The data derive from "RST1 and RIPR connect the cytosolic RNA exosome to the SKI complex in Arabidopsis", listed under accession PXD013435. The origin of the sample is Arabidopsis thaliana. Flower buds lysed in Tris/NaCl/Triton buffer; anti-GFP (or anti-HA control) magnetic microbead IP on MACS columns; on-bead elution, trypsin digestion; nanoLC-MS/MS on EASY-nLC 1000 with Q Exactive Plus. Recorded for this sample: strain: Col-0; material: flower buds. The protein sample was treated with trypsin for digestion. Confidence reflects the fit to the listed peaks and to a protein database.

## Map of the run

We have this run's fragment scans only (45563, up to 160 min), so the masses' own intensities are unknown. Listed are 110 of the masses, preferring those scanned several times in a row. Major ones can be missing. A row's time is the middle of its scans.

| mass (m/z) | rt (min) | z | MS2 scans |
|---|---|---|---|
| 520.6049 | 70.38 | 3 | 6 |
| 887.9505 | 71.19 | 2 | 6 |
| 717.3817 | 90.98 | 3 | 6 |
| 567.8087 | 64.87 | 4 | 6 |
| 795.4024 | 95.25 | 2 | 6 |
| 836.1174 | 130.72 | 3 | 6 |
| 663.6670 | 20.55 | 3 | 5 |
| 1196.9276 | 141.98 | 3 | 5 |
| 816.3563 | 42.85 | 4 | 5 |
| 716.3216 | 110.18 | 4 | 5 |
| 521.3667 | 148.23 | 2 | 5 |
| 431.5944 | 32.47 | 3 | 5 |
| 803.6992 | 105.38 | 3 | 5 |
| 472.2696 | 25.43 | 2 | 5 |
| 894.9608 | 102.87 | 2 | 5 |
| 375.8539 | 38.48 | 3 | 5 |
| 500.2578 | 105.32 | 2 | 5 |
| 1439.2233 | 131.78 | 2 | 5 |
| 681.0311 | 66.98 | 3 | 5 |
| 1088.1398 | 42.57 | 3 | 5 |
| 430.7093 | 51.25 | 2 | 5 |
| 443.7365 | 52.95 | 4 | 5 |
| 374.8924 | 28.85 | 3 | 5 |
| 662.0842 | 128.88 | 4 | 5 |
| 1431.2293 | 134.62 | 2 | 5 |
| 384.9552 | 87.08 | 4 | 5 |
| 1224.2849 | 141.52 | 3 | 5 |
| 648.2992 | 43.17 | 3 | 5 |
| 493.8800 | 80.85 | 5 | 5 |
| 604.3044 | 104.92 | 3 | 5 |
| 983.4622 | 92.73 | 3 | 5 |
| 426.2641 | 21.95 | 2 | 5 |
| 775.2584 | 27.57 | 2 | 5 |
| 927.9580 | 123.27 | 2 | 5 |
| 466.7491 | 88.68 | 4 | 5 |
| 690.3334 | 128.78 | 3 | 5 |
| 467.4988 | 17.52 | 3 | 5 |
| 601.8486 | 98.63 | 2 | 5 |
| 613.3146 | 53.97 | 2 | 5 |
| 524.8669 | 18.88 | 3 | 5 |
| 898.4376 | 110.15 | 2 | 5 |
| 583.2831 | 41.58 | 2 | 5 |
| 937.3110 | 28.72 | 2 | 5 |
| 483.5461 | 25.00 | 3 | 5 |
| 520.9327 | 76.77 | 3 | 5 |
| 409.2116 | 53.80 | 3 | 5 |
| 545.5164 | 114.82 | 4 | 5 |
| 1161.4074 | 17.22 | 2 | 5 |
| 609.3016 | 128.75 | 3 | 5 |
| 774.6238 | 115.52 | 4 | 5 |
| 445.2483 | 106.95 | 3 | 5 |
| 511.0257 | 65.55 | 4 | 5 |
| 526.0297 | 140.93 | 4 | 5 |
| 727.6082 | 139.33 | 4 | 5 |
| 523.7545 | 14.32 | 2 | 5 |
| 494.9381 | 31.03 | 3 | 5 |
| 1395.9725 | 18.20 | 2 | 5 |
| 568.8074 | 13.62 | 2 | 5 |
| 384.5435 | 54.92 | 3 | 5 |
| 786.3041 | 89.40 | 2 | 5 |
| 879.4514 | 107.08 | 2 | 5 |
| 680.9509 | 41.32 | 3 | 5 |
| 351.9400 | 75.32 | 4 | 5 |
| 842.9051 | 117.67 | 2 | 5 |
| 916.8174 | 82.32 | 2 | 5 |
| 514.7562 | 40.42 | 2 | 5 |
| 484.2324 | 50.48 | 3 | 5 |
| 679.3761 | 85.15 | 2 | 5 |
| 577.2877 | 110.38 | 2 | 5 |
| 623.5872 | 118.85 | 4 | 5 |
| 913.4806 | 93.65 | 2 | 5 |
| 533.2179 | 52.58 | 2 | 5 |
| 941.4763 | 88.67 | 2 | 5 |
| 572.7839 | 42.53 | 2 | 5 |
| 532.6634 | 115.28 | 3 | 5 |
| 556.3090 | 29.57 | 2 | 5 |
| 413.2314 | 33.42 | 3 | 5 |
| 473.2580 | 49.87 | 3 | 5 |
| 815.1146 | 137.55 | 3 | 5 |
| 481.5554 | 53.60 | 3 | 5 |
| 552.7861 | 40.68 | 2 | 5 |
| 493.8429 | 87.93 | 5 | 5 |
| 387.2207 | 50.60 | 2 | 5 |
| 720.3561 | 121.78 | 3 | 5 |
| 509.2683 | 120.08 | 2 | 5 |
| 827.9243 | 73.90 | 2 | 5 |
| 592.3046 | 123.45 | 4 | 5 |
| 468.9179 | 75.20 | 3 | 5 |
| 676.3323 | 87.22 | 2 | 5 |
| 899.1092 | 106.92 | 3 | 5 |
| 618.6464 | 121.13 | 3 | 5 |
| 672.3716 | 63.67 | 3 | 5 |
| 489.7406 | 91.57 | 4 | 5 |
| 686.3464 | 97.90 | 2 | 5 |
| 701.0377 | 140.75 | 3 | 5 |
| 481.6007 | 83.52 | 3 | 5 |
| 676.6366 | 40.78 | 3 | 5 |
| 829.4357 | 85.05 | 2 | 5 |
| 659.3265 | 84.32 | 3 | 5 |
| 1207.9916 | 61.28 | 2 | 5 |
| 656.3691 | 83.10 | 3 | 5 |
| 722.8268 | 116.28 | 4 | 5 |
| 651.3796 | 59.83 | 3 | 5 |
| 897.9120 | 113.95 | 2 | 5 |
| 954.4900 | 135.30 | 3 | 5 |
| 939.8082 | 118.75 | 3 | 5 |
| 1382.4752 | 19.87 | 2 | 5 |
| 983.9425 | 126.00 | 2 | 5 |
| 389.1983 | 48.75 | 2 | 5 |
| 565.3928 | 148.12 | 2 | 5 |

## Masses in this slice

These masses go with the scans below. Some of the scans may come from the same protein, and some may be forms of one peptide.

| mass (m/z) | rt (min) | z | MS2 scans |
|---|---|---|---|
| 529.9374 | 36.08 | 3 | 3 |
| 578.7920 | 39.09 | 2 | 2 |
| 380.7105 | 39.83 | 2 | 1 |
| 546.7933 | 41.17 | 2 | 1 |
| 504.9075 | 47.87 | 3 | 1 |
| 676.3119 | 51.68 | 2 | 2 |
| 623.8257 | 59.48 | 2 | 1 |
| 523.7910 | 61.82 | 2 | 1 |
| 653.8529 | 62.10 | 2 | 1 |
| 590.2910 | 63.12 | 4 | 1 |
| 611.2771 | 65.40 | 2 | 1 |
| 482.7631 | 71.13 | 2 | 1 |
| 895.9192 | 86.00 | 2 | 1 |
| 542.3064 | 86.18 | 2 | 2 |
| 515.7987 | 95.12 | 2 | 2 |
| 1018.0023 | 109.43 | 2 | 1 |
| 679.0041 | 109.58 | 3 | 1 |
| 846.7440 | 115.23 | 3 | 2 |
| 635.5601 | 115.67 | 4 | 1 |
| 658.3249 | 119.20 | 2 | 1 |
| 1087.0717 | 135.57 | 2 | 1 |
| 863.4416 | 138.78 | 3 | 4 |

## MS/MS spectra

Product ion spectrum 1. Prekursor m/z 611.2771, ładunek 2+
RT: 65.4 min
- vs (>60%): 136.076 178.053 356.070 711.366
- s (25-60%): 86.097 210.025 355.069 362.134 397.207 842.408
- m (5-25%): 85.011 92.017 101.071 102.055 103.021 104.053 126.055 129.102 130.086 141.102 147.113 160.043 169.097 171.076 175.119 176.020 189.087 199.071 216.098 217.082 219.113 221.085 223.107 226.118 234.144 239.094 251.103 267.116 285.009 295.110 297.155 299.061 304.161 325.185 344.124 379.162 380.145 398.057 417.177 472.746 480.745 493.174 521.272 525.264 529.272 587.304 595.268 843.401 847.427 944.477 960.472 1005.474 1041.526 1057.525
Interpreted peaks: y1 = 147.113, y2 = 234.144, y3 = 397.207, y4 = 525.264, y6 = 711.366, y7 = 842.408, y8 = 1005.474, b2 = 217.082, b3 = 380.145, y1-H2O = 129.102, y1-NH3 = 130.086, y5-NH3 = 595.268, b2-H2O = 199.071, b3-H2O = 362.134, b4-H2O = 493.174, a1 = 102.055, a2 = 189.087, internal SQY = 379.162, Imm-Q = 101.071, Imm-M = 104.053, Imm-Y = 136.076
Assignment: ESYMVSQYSK - 0.99
From: ABC transporter B family member 27 (ABCB27, Q0WML0)

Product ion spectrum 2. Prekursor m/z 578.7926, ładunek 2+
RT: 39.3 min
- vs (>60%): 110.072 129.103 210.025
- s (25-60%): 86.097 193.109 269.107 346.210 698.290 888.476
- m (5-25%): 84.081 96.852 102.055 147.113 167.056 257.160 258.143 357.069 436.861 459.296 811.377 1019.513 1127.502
Interpreted peaks: y1 = 147.113, y3 = 346.210, y4 = 459.296, y9 = 888.476, y10 = 1019.513, b2 = 269.107, b7 = 698.290, b8 = 811.377, y1-H2O = 129.103, y2-H2O = 257.160, y2-NH3 = 258.143, Imm-K-NH3 = 84.081, Imm-L/I = 86.097, Imm-E = 102.055, Imm-H = 110.072
Assignment: HMESAAALAQK - 0.99
From: Gamma-soluble NSF attachment protein (GSNAP, Q9SPE5)

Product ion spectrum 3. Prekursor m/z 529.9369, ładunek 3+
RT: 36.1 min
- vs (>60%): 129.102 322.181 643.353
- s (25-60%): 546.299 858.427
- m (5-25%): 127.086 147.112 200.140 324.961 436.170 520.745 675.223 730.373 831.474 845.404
Interpreted peaks: y1 = 147.112, y5 = 546.299, y6 = 643.353, y6(2+) = 322.181, y7 = 730.373, y8 = 845.404, b2 = 200.140, b8 = 858.427, y1-H2O = 129.102
Assignment: KADVLSEDSPGEGRK - 0.90
From: Dentin sialophosphoprotein-like protein (T5N23_120, Q9M1S4)

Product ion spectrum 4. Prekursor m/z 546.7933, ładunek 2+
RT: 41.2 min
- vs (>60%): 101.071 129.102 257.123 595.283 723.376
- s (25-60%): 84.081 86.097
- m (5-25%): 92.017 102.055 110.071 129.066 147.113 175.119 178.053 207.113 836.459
Interpreted peaks: y1 = 175.119, y5 = 595.283, y6 = 723.376, y7 = 836.459, b2 = 129.066, b3 = 257.123, a2 = 101.071, Imm-K-NH3 = 84.081, Imm-L/I = 86.097, Imm-E = 102.055
Assignment: GAQLKGEFSR - 0.99
From: Dolichyl-diphosphooligosaccharide--protein glycosyltransferase subunit 1A (OST1A, Q9SFX3)

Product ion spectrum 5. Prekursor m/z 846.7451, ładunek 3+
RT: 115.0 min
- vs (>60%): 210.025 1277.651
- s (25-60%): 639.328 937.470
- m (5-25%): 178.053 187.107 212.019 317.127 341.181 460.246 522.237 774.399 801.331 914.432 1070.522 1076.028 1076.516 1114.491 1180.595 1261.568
Interpreted peaks: y4 = 460.246, y7 = 774.399, y8 = 937.470, y10 = 1180.595, y11 = 1277.651, y11(2+) = 639.328, y18(2+) = 1076.028, b3 = 317.127, b7 = 801.331, b8 = 914.432, b9(2+) = 522.237, b10 = 1114.491, b11 = 1261.568, internal PDK = 341.181
Assignment: MANAHEFIEAFPDKYNTVVGER - 0.99
From: ABC transporter B family member 27 (ABCB27, Q0WML0)

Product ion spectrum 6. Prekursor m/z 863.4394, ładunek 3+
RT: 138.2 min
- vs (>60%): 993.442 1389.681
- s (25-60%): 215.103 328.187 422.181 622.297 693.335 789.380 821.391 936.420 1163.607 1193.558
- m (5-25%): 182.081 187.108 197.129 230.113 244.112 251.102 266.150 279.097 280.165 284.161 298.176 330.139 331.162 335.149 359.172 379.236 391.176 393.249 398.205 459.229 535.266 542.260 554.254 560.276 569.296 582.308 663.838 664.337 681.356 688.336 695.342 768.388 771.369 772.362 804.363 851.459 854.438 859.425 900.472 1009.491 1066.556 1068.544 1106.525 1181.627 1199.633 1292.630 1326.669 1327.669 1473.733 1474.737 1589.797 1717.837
Interpreted peaks: none made
Assignment: no reliable match

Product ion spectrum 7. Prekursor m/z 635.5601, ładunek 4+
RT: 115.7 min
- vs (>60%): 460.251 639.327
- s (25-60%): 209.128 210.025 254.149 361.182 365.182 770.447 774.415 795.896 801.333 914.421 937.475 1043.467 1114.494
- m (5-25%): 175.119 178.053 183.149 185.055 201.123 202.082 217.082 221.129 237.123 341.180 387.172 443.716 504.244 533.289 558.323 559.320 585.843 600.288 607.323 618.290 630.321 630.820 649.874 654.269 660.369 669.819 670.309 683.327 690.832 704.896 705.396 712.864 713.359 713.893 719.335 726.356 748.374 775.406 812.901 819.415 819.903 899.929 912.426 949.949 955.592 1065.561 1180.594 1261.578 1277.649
Interpreted peaks: y1 = 175.119, y3 = 361.182, y4 = 460.251, y5 = 559.320, y6 = 660.369, y7 = 774.415, y8 = 937.475, y9 = 1065.561, y9(2+) = 533.289, y10 = 1180.594, y11 = 1277.649, y11(2+) = 639.327, y12(2+) = 712.864, y13(2+) = 748.374, y14(2+) = 812.901, b6 = 654.269, b7 = 801.333, b8 = 914.421, b9 = 1043.467, b10 = 1114.494, b11 = 1261.578, y11-H2O(2+) = 630.321, y11-NH3(2+) = 630.820, internal TV = 201.123, internal PDK = 341.180, internal PDKY = 504.244, internal PDKYN = 618.290, internal PDKYNT = 719.335
Assignment: MANAHEFIEAFPDKYNTVVGER with an M+1 precursor - 0.99
From: ABC transporter B family member 27 (ABCB27, Q0WML0)

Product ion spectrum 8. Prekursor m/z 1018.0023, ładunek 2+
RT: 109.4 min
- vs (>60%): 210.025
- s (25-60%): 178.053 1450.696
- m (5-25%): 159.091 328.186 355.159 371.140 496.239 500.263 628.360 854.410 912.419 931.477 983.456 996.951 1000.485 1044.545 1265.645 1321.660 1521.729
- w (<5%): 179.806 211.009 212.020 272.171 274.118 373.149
Interpreted peaks: y2 = 272.171, y4 = 500.263, y5 = 628.360, y9 = 1044.545, y12 = 1321.660, y13 = 1450.696, y14 = 1521.729, y15(2+) = 854.410, b3 = 328.186, internal DWA = 373.149, Imm-W = 159.091
Assignment: LVDWAEGGYLTSDKPMPR - 0.99
From: Long chain acyl-CoA synthetase 9, chloroplastic (LACS9, Q9CAP8)

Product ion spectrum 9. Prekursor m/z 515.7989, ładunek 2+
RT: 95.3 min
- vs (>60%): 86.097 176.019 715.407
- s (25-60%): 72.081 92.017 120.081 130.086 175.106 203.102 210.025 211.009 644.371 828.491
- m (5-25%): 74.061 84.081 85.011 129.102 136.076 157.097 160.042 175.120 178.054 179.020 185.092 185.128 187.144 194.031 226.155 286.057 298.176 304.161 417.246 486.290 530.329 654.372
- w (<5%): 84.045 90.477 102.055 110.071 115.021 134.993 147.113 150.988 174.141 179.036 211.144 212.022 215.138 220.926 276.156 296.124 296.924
Interpreted peaks: y1 = 175.120, y2 = 304.161, y3 = 417.246, y4 = 530.329, y5 = 644.371, y6 = 715.407, y7 = 828.491, b2 = 203.102, b2-H2O = 185.092, b3-H2O = 298.176, a1 = 74.061, a2 = 175.106, internal IA = 185.128, internal TI-CO = 187.144, internal TI = 215.138, Imm-E-H2O = 84.045, Imm-L/I = 86.097, Imm-E = 102.055
Assignment: TTIANLIER - 0.99
From: ABC transporter B family member 27 (ABCB27, Q0WML0)

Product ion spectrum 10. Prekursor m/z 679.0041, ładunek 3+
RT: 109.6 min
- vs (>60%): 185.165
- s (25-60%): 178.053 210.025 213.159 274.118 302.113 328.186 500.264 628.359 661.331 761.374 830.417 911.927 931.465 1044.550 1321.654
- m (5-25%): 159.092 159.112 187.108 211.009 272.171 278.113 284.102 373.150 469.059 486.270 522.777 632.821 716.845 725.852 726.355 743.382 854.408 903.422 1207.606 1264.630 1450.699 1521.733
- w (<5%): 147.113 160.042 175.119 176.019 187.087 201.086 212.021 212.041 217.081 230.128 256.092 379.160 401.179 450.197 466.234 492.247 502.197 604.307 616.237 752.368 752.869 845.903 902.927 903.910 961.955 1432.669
The same neutral mass as scan 8, in a different charge state and at about the same time. The peaks in common include that scan's y2, y4, y5, y9, y12, y13, y14 and y15(2+).
Interpreted peaks: y1 = 175.119, y2 = 272.171, y4 = 500.264, y5 = 628.359, y6 = 743.382, y7 = 830.417, y8 = 931.465, y8(2+) = 466.234, y9 = 1044.550, y9(2+) = 522.777, y10 = 1207.606, y10(2+) = 604.307, y11 = 1264.630, y11(2+) = 632.821, y12 = 1321.654, y12(2+) = 661.331, y13 = 1450.699, y13(2+) = 725.852, y14 = 1521.733, y14(2+) = 761.374, y15(2+) = 854.408, y16(2+) = 911.927, b2 = 213.159, b3 = 328.186, y6-NH3 = 726.355, y13-H2O(2+) = 716.845, y14-H2O(2+) = 752.368, y15-NH3(2+) = 845.903, a2 = 185.165, internal AE = 201.086, internal DW-CO = 274.118, internal GGY = 278.113, internal DW = 302.113, internal DWA = 373.150, internal VDW = 401.179, Imm-W = 159.092, y14-H2O(2+) iso1 = 752.869
Assignment: LVDWAEGGYLTSDKPMPR - 0.99
From: Long chain acyl-CoA synthetase 9, chloroplastic (LACS9, Q9CAP8)

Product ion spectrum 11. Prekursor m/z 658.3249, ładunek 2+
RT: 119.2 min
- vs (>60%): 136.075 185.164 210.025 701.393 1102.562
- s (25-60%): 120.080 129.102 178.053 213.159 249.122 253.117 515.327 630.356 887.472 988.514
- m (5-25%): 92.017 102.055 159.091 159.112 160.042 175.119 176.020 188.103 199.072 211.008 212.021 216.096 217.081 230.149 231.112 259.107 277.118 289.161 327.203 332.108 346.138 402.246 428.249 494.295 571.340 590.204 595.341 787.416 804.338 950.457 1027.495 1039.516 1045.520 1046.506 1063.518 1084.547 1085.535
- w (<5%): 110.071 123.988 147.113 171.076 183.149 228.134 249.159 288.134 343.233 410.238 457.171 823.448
Interpreted peaks: y2 = 253.117, y4 = 494.295, y5 = 595.341, y7 = 823.448, y9 = 1039.516, b2 = 277.118, b8 = 950.457, b9 = 1063.518, b2-H2O = 259.107, b3-H2O = 346.138, b5-H2O = 590.204, b7-H2O = 804.338, b9-H2O = 1045.520, b9-NH3 = 1046.506, a1 = 102.055, a2 = 249.122, internal SED = 332.108, internal LTK = 343.233, Imm-F = 120.080, Imm-Y = 136.075
Assignment: EFSEDLTKLYA - 0.99
From: Long chain acyl-CoA synthetase 9, chloroplastic (LACS9, Q9CAP8)
Apparently also in the isolation window: VINTWADIINR, charge 2, m/z 657.86; its peaks: y1 = 175.119, b2 = 213.159, y2 = 289.161, b3 = 327.203, y3 = 402.246, b4 = 428.249, y4 = 515.327, y5 = 630.356, y6 = 701.393, y7 = 887.472, y8 = 988.514, y9 = 1102.562

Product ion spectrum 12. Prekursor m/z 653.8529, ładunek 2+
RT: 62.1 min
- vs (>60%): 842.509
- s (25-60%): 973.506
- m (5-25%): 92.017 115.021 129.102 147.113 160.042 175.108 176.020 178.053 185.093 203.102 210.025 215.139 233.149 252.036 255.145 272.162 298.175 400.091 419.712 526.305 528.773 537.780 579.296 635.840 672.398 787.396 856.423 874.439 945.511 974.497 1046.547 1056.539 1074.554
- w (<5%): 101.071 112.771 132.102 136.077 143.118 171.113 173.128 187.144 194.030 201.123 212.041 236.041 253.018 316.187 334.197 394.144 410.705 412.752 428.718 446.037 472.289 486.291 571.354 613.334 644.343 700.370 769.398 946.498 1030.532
Interpreted peaks: y1 = 132.102, y2 = 233.149, y3 = 334.197, b4 = 526.305, b5 = 613.334, b6 = 700.370, b7 = 787.396, b8 = 874.439, b9 = 973.506, b10 = 1074.554, b10(2+) = 537.780, y2-H2O = 215.139, y3-H2O = 316.187, b7-H2O = 769.398, b8-H2O = 856.423, b8-H2O(2+) = 428.718, b10-H2O = 1056.539, b10-H2O(2+) = 528.773, b11-H2O(2+) = 579.296, a9 = 945.511, Imm-Q = 101.071
Assignment: RQLQSSSSVTTL - 0.99
From: ABC transporter B family member 27 (ABCB27, Q0WML0)

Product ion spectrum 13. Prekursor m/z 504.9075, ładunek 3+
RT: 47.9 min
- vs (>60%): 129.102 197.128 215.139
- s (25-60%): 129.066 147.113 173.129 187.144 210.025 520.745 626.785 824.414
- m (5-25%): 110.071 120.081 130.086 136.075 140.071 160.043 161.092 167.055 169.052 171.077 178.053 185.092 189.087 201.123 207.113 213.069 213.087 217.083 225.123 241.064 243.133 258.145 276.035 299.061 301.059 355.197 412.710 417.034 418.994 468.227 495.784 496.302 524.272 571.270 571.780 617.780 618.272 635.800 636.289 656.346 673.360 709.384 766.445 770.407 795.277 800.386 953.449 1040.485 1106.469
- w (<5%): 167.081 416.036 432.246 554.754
Interpreted peaks: y1 = 147.113, y4 = 524.272, y6 = 709.384, y6(2+) = 355.197, y7 = 824.414, y7(2+) = 412.710, y8 = 953.449, y9 = 1040.485, y9(2+) = 520.745, y10(2+) = 571.270, y11(2+) = 635.800, b2 = 243.133, y1-H2O = 129.102, y1-NH3 = 130.086, y2-H2O = 258.145, y8-H2O(2+) = 468.227, y11-H2O(2+) = 626.785, b2-H2O = 225.123, a2 = 215.139, Imm-F = 120.081
Assignment: EIETSEDGKTFEK - 0.99
From: Long chain acyl-CoA synthetase 9, chloroplastic (LACS9, Q9CAP8)

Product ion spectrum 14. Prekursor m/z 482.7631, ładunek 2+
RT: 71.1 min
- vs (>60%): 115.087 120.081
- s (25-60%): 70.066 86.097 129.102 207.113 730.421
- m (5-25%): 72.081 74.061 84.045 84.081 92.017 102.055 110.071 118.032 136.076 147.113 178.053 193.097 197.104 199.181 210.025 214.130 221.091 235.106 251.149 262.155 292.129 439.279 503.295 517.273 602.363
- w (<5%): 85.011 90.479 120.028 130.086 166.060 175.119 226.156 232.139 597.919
Interpreted peaks: y1 = 175.119, y4 = 503.295, y5 = 602.363, y7 = 730.421, b2 = 235.106, b3 = 292.129, a2 = 207.113, Imm-V = 72.081, Imm-Q-NH3 = 84.045, Imm-L/I = 86.097, Imm-F = 120.081
Assignment: SFGAVSQLR - 0.98
From: Pleckstrin homology (PH) domain-containing protein (DL4605C, F4JNE2)

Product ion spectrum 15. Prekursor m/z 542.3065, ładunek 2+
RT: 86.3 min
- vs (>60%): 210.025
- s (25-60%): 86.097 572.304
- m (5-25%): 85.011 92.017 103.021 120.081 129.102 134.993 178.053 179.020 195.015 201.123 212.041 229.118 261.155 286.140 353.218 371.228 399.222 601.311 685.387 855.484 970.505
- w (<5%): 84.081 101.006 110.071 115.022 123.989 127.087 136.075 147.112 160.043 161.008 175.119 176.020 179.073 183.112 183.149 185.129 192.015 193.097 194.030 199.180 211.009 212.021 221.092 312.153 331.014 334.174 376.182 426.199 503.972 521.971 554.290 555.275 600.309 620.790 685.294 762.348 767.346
Interpreted peaks: y1 = 147.112, y2 = 261.155, y3 = 376.182, y5 = 572.304, y6 = 685.387, y8 = 855.484, b2 = 229.118, b3 = 286.140, b4 = 399.222, y1-H2O = 129.102, y5-H2O = 554.290, y5-NH3 = 555.275, a2 = 201.123, a4 = 371.228, internal PVD = 312.153, internal PVDN = 426.199, Imm-K-NH3 = 84.081, Imm-L/I = 86.097
Assignment: IDGLLPVDNK - 0.99
From: Pleckstrin homology (PH) domain-containing protein (DL4605C, F4JNE2)

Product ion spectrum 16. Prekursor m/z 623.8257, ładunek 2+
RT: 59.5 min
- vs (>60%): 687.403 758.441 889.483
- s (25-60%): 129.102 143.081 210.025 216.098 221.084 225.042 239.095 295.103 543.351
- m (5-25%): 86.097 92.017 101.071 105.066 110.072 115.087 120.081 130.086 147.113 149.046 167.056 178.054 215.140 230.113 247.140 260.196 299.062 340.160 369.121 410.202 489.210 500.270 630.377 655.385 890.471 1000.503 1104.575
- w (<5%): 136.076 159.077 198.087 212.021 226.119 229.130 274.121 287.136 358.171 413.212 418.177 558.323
Interpreted peaks: y1 = 147.113, y2 = 260.196, y5 = 543.351, y6 = 630.377, y7 = 687.403, y8 = 758.441, y9 = 889.483, y11 = 1104.575, b2 = 143.081, b3 = 230.113, b4 = 358.171, b5 = 489.210, y1-H2O = 129.102, y1-NH3 = 130.086, y10-NH3 = 1000.503, y10-H2O(2+) = 500.270, b4-H2O = 340.160, a2 = 115.087, internal AS = 159.077, internal SQ-H2O = 198.087, internal SQ = 216.098, internal ASQ = 287.136, internal ASQM = 418.177, Imm-L/I = 86.097, Imm-Q = 101.071
Assignment: AASQMAGSPSVLK - 0.99
From: Dentin sialophosphoprotein-like protein (T5N23_120, Q9M1S4)

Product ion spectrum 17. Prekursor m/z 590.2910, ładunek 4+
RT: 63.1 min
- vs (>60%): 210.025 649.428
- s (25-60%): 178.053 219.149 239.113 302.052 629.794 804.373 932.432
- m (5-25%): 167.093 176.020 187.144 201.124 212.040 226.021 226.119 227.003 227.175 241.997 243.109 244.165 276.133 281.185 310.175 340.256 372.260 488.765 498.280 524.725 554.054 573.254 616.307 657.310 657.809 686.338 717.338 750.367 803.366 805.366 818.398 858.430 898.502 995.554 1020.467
Interpreted peaks: y2 = 244.165, y3 = 372.260, y7 = 858.430, b2 = 239.113, b10(2+) = 524.725, b11(2+) = 573.254, b12(2+) = 629.794, b13(2+) = 686.338, b14(2+) = 750.367
Assignment: THGSGSSYRDPLLQNQEDKPK with an M+1 precursor - 0.80; else anything else - 0.20
From: ABC transporter B family member 27 (ABCB27, Q0WML0), if the peptide is right

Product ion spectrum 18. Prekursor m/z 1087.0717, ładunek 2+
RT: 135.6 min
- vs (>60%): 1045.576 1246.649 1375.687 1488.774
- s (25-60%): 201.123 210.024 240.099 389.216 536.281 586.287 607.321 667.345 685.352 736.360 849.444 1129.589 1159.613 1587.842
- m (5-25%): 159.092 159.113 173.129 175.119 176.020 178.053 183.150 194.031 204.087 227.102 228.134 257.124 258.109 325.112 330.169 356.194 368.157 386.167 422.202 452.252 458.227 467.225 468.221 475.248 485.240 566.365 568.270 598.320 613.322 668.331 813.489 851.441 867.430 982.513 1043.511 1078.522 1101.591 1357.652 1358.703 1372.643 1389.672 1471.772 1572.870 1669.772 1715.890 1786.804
Interpreted peaks: y4 = 389.216, y5 = 536.281, y6 = 607.321, y7 = 736.360, y8 = 849.444, y10 = 1045.576, y11 = 1159.613, y12 = 1246.649, y13 = 1375.687, y14 = 1488.774, y15 = 1587.842, y16 = 1715.890, b2 = 201.123, b3 = 330.169, b4 = 458.227, b5 = 586.287, b6 = 685.352, b5-H2O = 568.270, b6-H2O = 667.345, b6-NH3 = 668.331, a2 = 173.129, internal QV = 228.134, internal EQ-H2O = 240.099, internal QQ = 257.124, internal EQ = 258.109, internal QQV = 356.194, internal EQQ-H2O = 368.157, internal EQQ = 386.167, internal VEQQ = 485.240
Assignment: TVEQQVLESNPVLEAFGNAK - 0.90

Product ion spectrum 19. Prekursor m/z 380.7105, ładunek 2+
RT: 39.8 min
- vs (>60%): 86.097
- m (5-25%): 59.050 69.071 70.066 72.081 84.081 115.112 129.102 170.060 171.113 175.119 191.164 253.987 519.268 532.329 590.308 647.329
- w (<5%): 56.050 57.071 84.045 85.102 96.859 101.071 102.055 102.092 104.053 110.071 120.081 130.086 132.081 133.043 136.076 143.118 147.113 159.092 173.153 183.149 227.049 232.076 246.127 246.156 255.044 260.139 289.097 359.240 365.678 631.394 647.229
Interpreted peaks: y1 = 175.119, y2 = 246.156, y3 = 359.240, y4 = 519.268, y4(2+) = 260.139, y5 = 590.308, y6 = 647.329, b2 = 171.113, a2 = 143.118, internal AC(cam) = 232.076, internal GAC(cam) = 289.097, Imm-L/I = 86.097, Imm-C(cam) = 133.043
Assignment: IGAC(cam)IAR - 0.99
From: Dentin sialophosphoprotein-like protein (T5N23_120, Q9M1S4)

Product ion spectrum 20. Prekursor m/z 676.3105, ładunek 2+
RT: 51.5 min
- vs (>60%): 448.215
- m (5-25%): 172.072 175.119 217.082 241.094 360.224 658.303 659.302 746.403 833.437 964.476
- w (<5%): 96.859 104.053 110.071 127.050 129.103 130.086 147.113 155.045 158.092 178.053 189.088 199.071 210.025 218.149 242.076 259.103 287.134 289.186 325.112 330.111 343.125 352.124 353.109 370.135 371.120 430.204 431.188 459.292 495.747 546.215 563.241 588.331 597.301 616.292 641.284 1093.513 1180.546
Interpreted peaks: y1 = 147.113, y2 = 218.149, y3 = 289.186, y4 = 360.224, y5 = 459.292, y6 = 588.331, y8 = 746.403, y9 = 833.437, y10 = 964.476, y11 = 1093.513, y12 = 1180.546, b2 = 172.072, b3 = 259.103, y1-H2O = 129.103, y1-NH3 = 130.086, b2-NH3 = 155.045, b3-H2O = 241.094, b3-NH3 = 242.076, b4-H2O = 370.135, b4-NH3 = 371.120, Imm-M = 104.053
Assignment: GNSEMSASEVAAAK - 0.99
From: Lysine histidine transporter 2 (LHT2, Q9LRB5)

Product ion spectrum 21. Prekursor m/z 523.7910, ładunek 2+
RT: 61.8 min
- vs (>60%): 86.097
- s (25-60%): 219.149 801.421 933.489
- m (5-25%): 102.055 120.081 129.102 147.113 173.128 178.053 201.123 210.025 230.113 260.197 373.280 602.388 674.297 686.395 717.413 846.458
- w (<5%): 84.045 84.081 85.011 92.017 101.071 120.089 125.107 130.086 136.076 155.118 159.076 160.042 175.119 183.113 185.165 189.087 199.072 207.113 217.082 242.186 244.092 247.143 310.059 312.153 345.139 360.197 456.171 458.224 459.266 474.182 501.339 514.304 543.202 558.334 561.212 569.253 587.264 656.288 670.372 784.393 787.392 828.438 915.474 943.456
Interpreted peaks: y1 = 147.113, y2 = 260.197, y3 = 373.280, y4 = 501.339, y5 = 602.388, y6 = 717.413, y7 = 846.458, y8 = 933.489, b2 = 201.123, b6 = 674.297, y1-H2O = 129.102, y1-NH3 = 130.086, y2-H2O = 242.186, y7-H2O = 828.438, y8-H2O = 915.474, b2-H2O = 183.113, b3-H2O = 312.153, b6-H2O = 656.288, a2 = 173.128, internal SE-CO = 189.087, internal SE-H2O = 199.072, internal SE = 217.082, internal TQ = 230.113, internal DTQ = 345.139, internal DTQI = 458.224, internal EDTQ = 474.182, Imm-E-H2O = 84.045, Imm-K-NH3 = 84.081, Imm-L/I = 86.097, Imm-Q = 101.071, Imm-E = 102.055
Assignment: LSEDTQIIK - 0.99
From: ABC transporter B family member 27 (ABCB27, Q0WML0)

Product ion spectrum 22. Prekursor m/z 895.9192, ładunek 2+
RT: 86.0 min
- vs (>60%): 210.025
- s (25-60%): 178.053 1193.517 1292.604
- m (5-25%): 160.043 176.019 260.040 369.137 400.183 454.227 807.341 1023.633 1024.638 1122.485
Interpreted peaks: y7 = 807.341, y10 = 1122.485, y11 = 1193.517, b4 = 400.183
Assignment: LGNDVVASEVSMQDGNR - 0.90
From: Pleckstrin homology (PH) domain-containing protein (DL4605C, F4JNE2)

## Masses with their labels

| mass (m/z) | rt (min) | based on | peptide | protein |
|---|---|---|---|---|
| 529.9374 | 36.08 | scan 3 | KADVLSEDSPGEGRK | Dentin sialophosphoprotein-like protein (Q9M1S4) |
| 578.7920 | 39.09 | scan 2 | HMESAAALAQK | GSNAP |
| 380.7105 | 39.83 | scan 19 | IGAC(cam)IAR | Dentin sialophosphoprotein-like protein (Q9M1S4) |
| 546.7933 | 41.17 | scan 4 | GAQLKGEFSR | OST1A |
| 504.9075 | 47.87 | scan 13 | EIETSEDGKTFEK | LACS9 |
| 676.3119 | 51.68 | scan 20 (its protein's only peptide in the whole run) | GNSEMSASEVAAAK | LHT2 (rests on one peptide) |
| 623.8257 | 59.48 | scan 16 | AASQMAGSPSVLK | Dentin sialophosphoprotein-like protein (Q9M1S4) |
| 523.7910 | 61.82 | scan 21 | LSEDTQIIK | ABCB27 |
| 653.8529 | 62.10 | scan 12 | RQLQSSSSVTTL | ABCB27 |
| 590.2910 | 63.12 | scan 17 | THGSGSSYRDPLLQNQEDKPK with an M+1 precursor (uncertain) | ABCB27, if the peptide is right |
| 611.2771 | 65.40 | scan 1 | ESYMVSQYSK | ABCB27 |
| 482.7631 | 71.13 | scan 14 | SFGAVSQLR | Pleckstrin homology (PH) domain-containing protein (F4JNE2) |
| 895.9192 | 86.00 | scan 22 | LGNDVVASEVSMQDGNR | Pleckstrin homology (PH) domain-containing protein (F4JNE2) |
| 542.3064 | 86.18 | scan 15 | IDGLLPVDNK | Pleckstrin homology (PH) domain-containing protein (F4JNE2) |
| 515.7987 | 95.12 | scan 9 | TTIANLIER | ABCB27 |
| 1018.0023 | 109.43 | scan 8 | LVDWAEGGYLTSDKPMPR | LACS9 |
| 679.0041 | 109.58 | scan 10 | LVDWAEGGYLTSDKPMPR | LACS9 |
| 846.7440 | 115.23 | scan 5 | MANAHEFIEAFPDKYNTVVGER | ABCB27 |
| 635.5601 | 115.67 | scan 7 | MANAHEFIEAFPDKYNTVVGER with an M+1 precursor | ABCB27 |
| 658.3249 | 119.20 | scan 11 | EFSEDLTKLYA | LACS9 |
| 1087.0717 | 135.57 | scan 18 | TVEQQVLESNPVLEAFGNAK | - |
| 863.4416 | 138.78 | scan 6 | no label | - |

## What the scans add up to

- Scans 1, 5, 7, 9, 12 and 21: 5 peptides of ABC transporter B family member 27 (ABCB27, Q0WML0). These scans cover residues 180-188, 275-284, 438-446, 511-532 and 633-644 of its 644 residues. Scan 17 may belong here too.
- Scans 3, 16 and 19: 3 peptides of Dentin sialophosphoprotein-like protein (T5N23_120, Q9M1S4). These scans cover residues 490-504 and 521-540 of its 792 residues.
- Scans 8, 10, 11 and 13: 3 peptides of Long chain acyl-CoA synthetase 9, chloroplastic (LACS9, Q9CAP8). These scans cover residues 86-98, 480-497 and 681-691 of its 691 residues.
- Scans 14, 15 and 22: 3 peptides of Pleckstrin homology (PH) domain-containing protein (DL4605C, F4JNE2). These scans cover residues 1085-1094, 2483-2491 and 2807-2823 of its 4219 residues.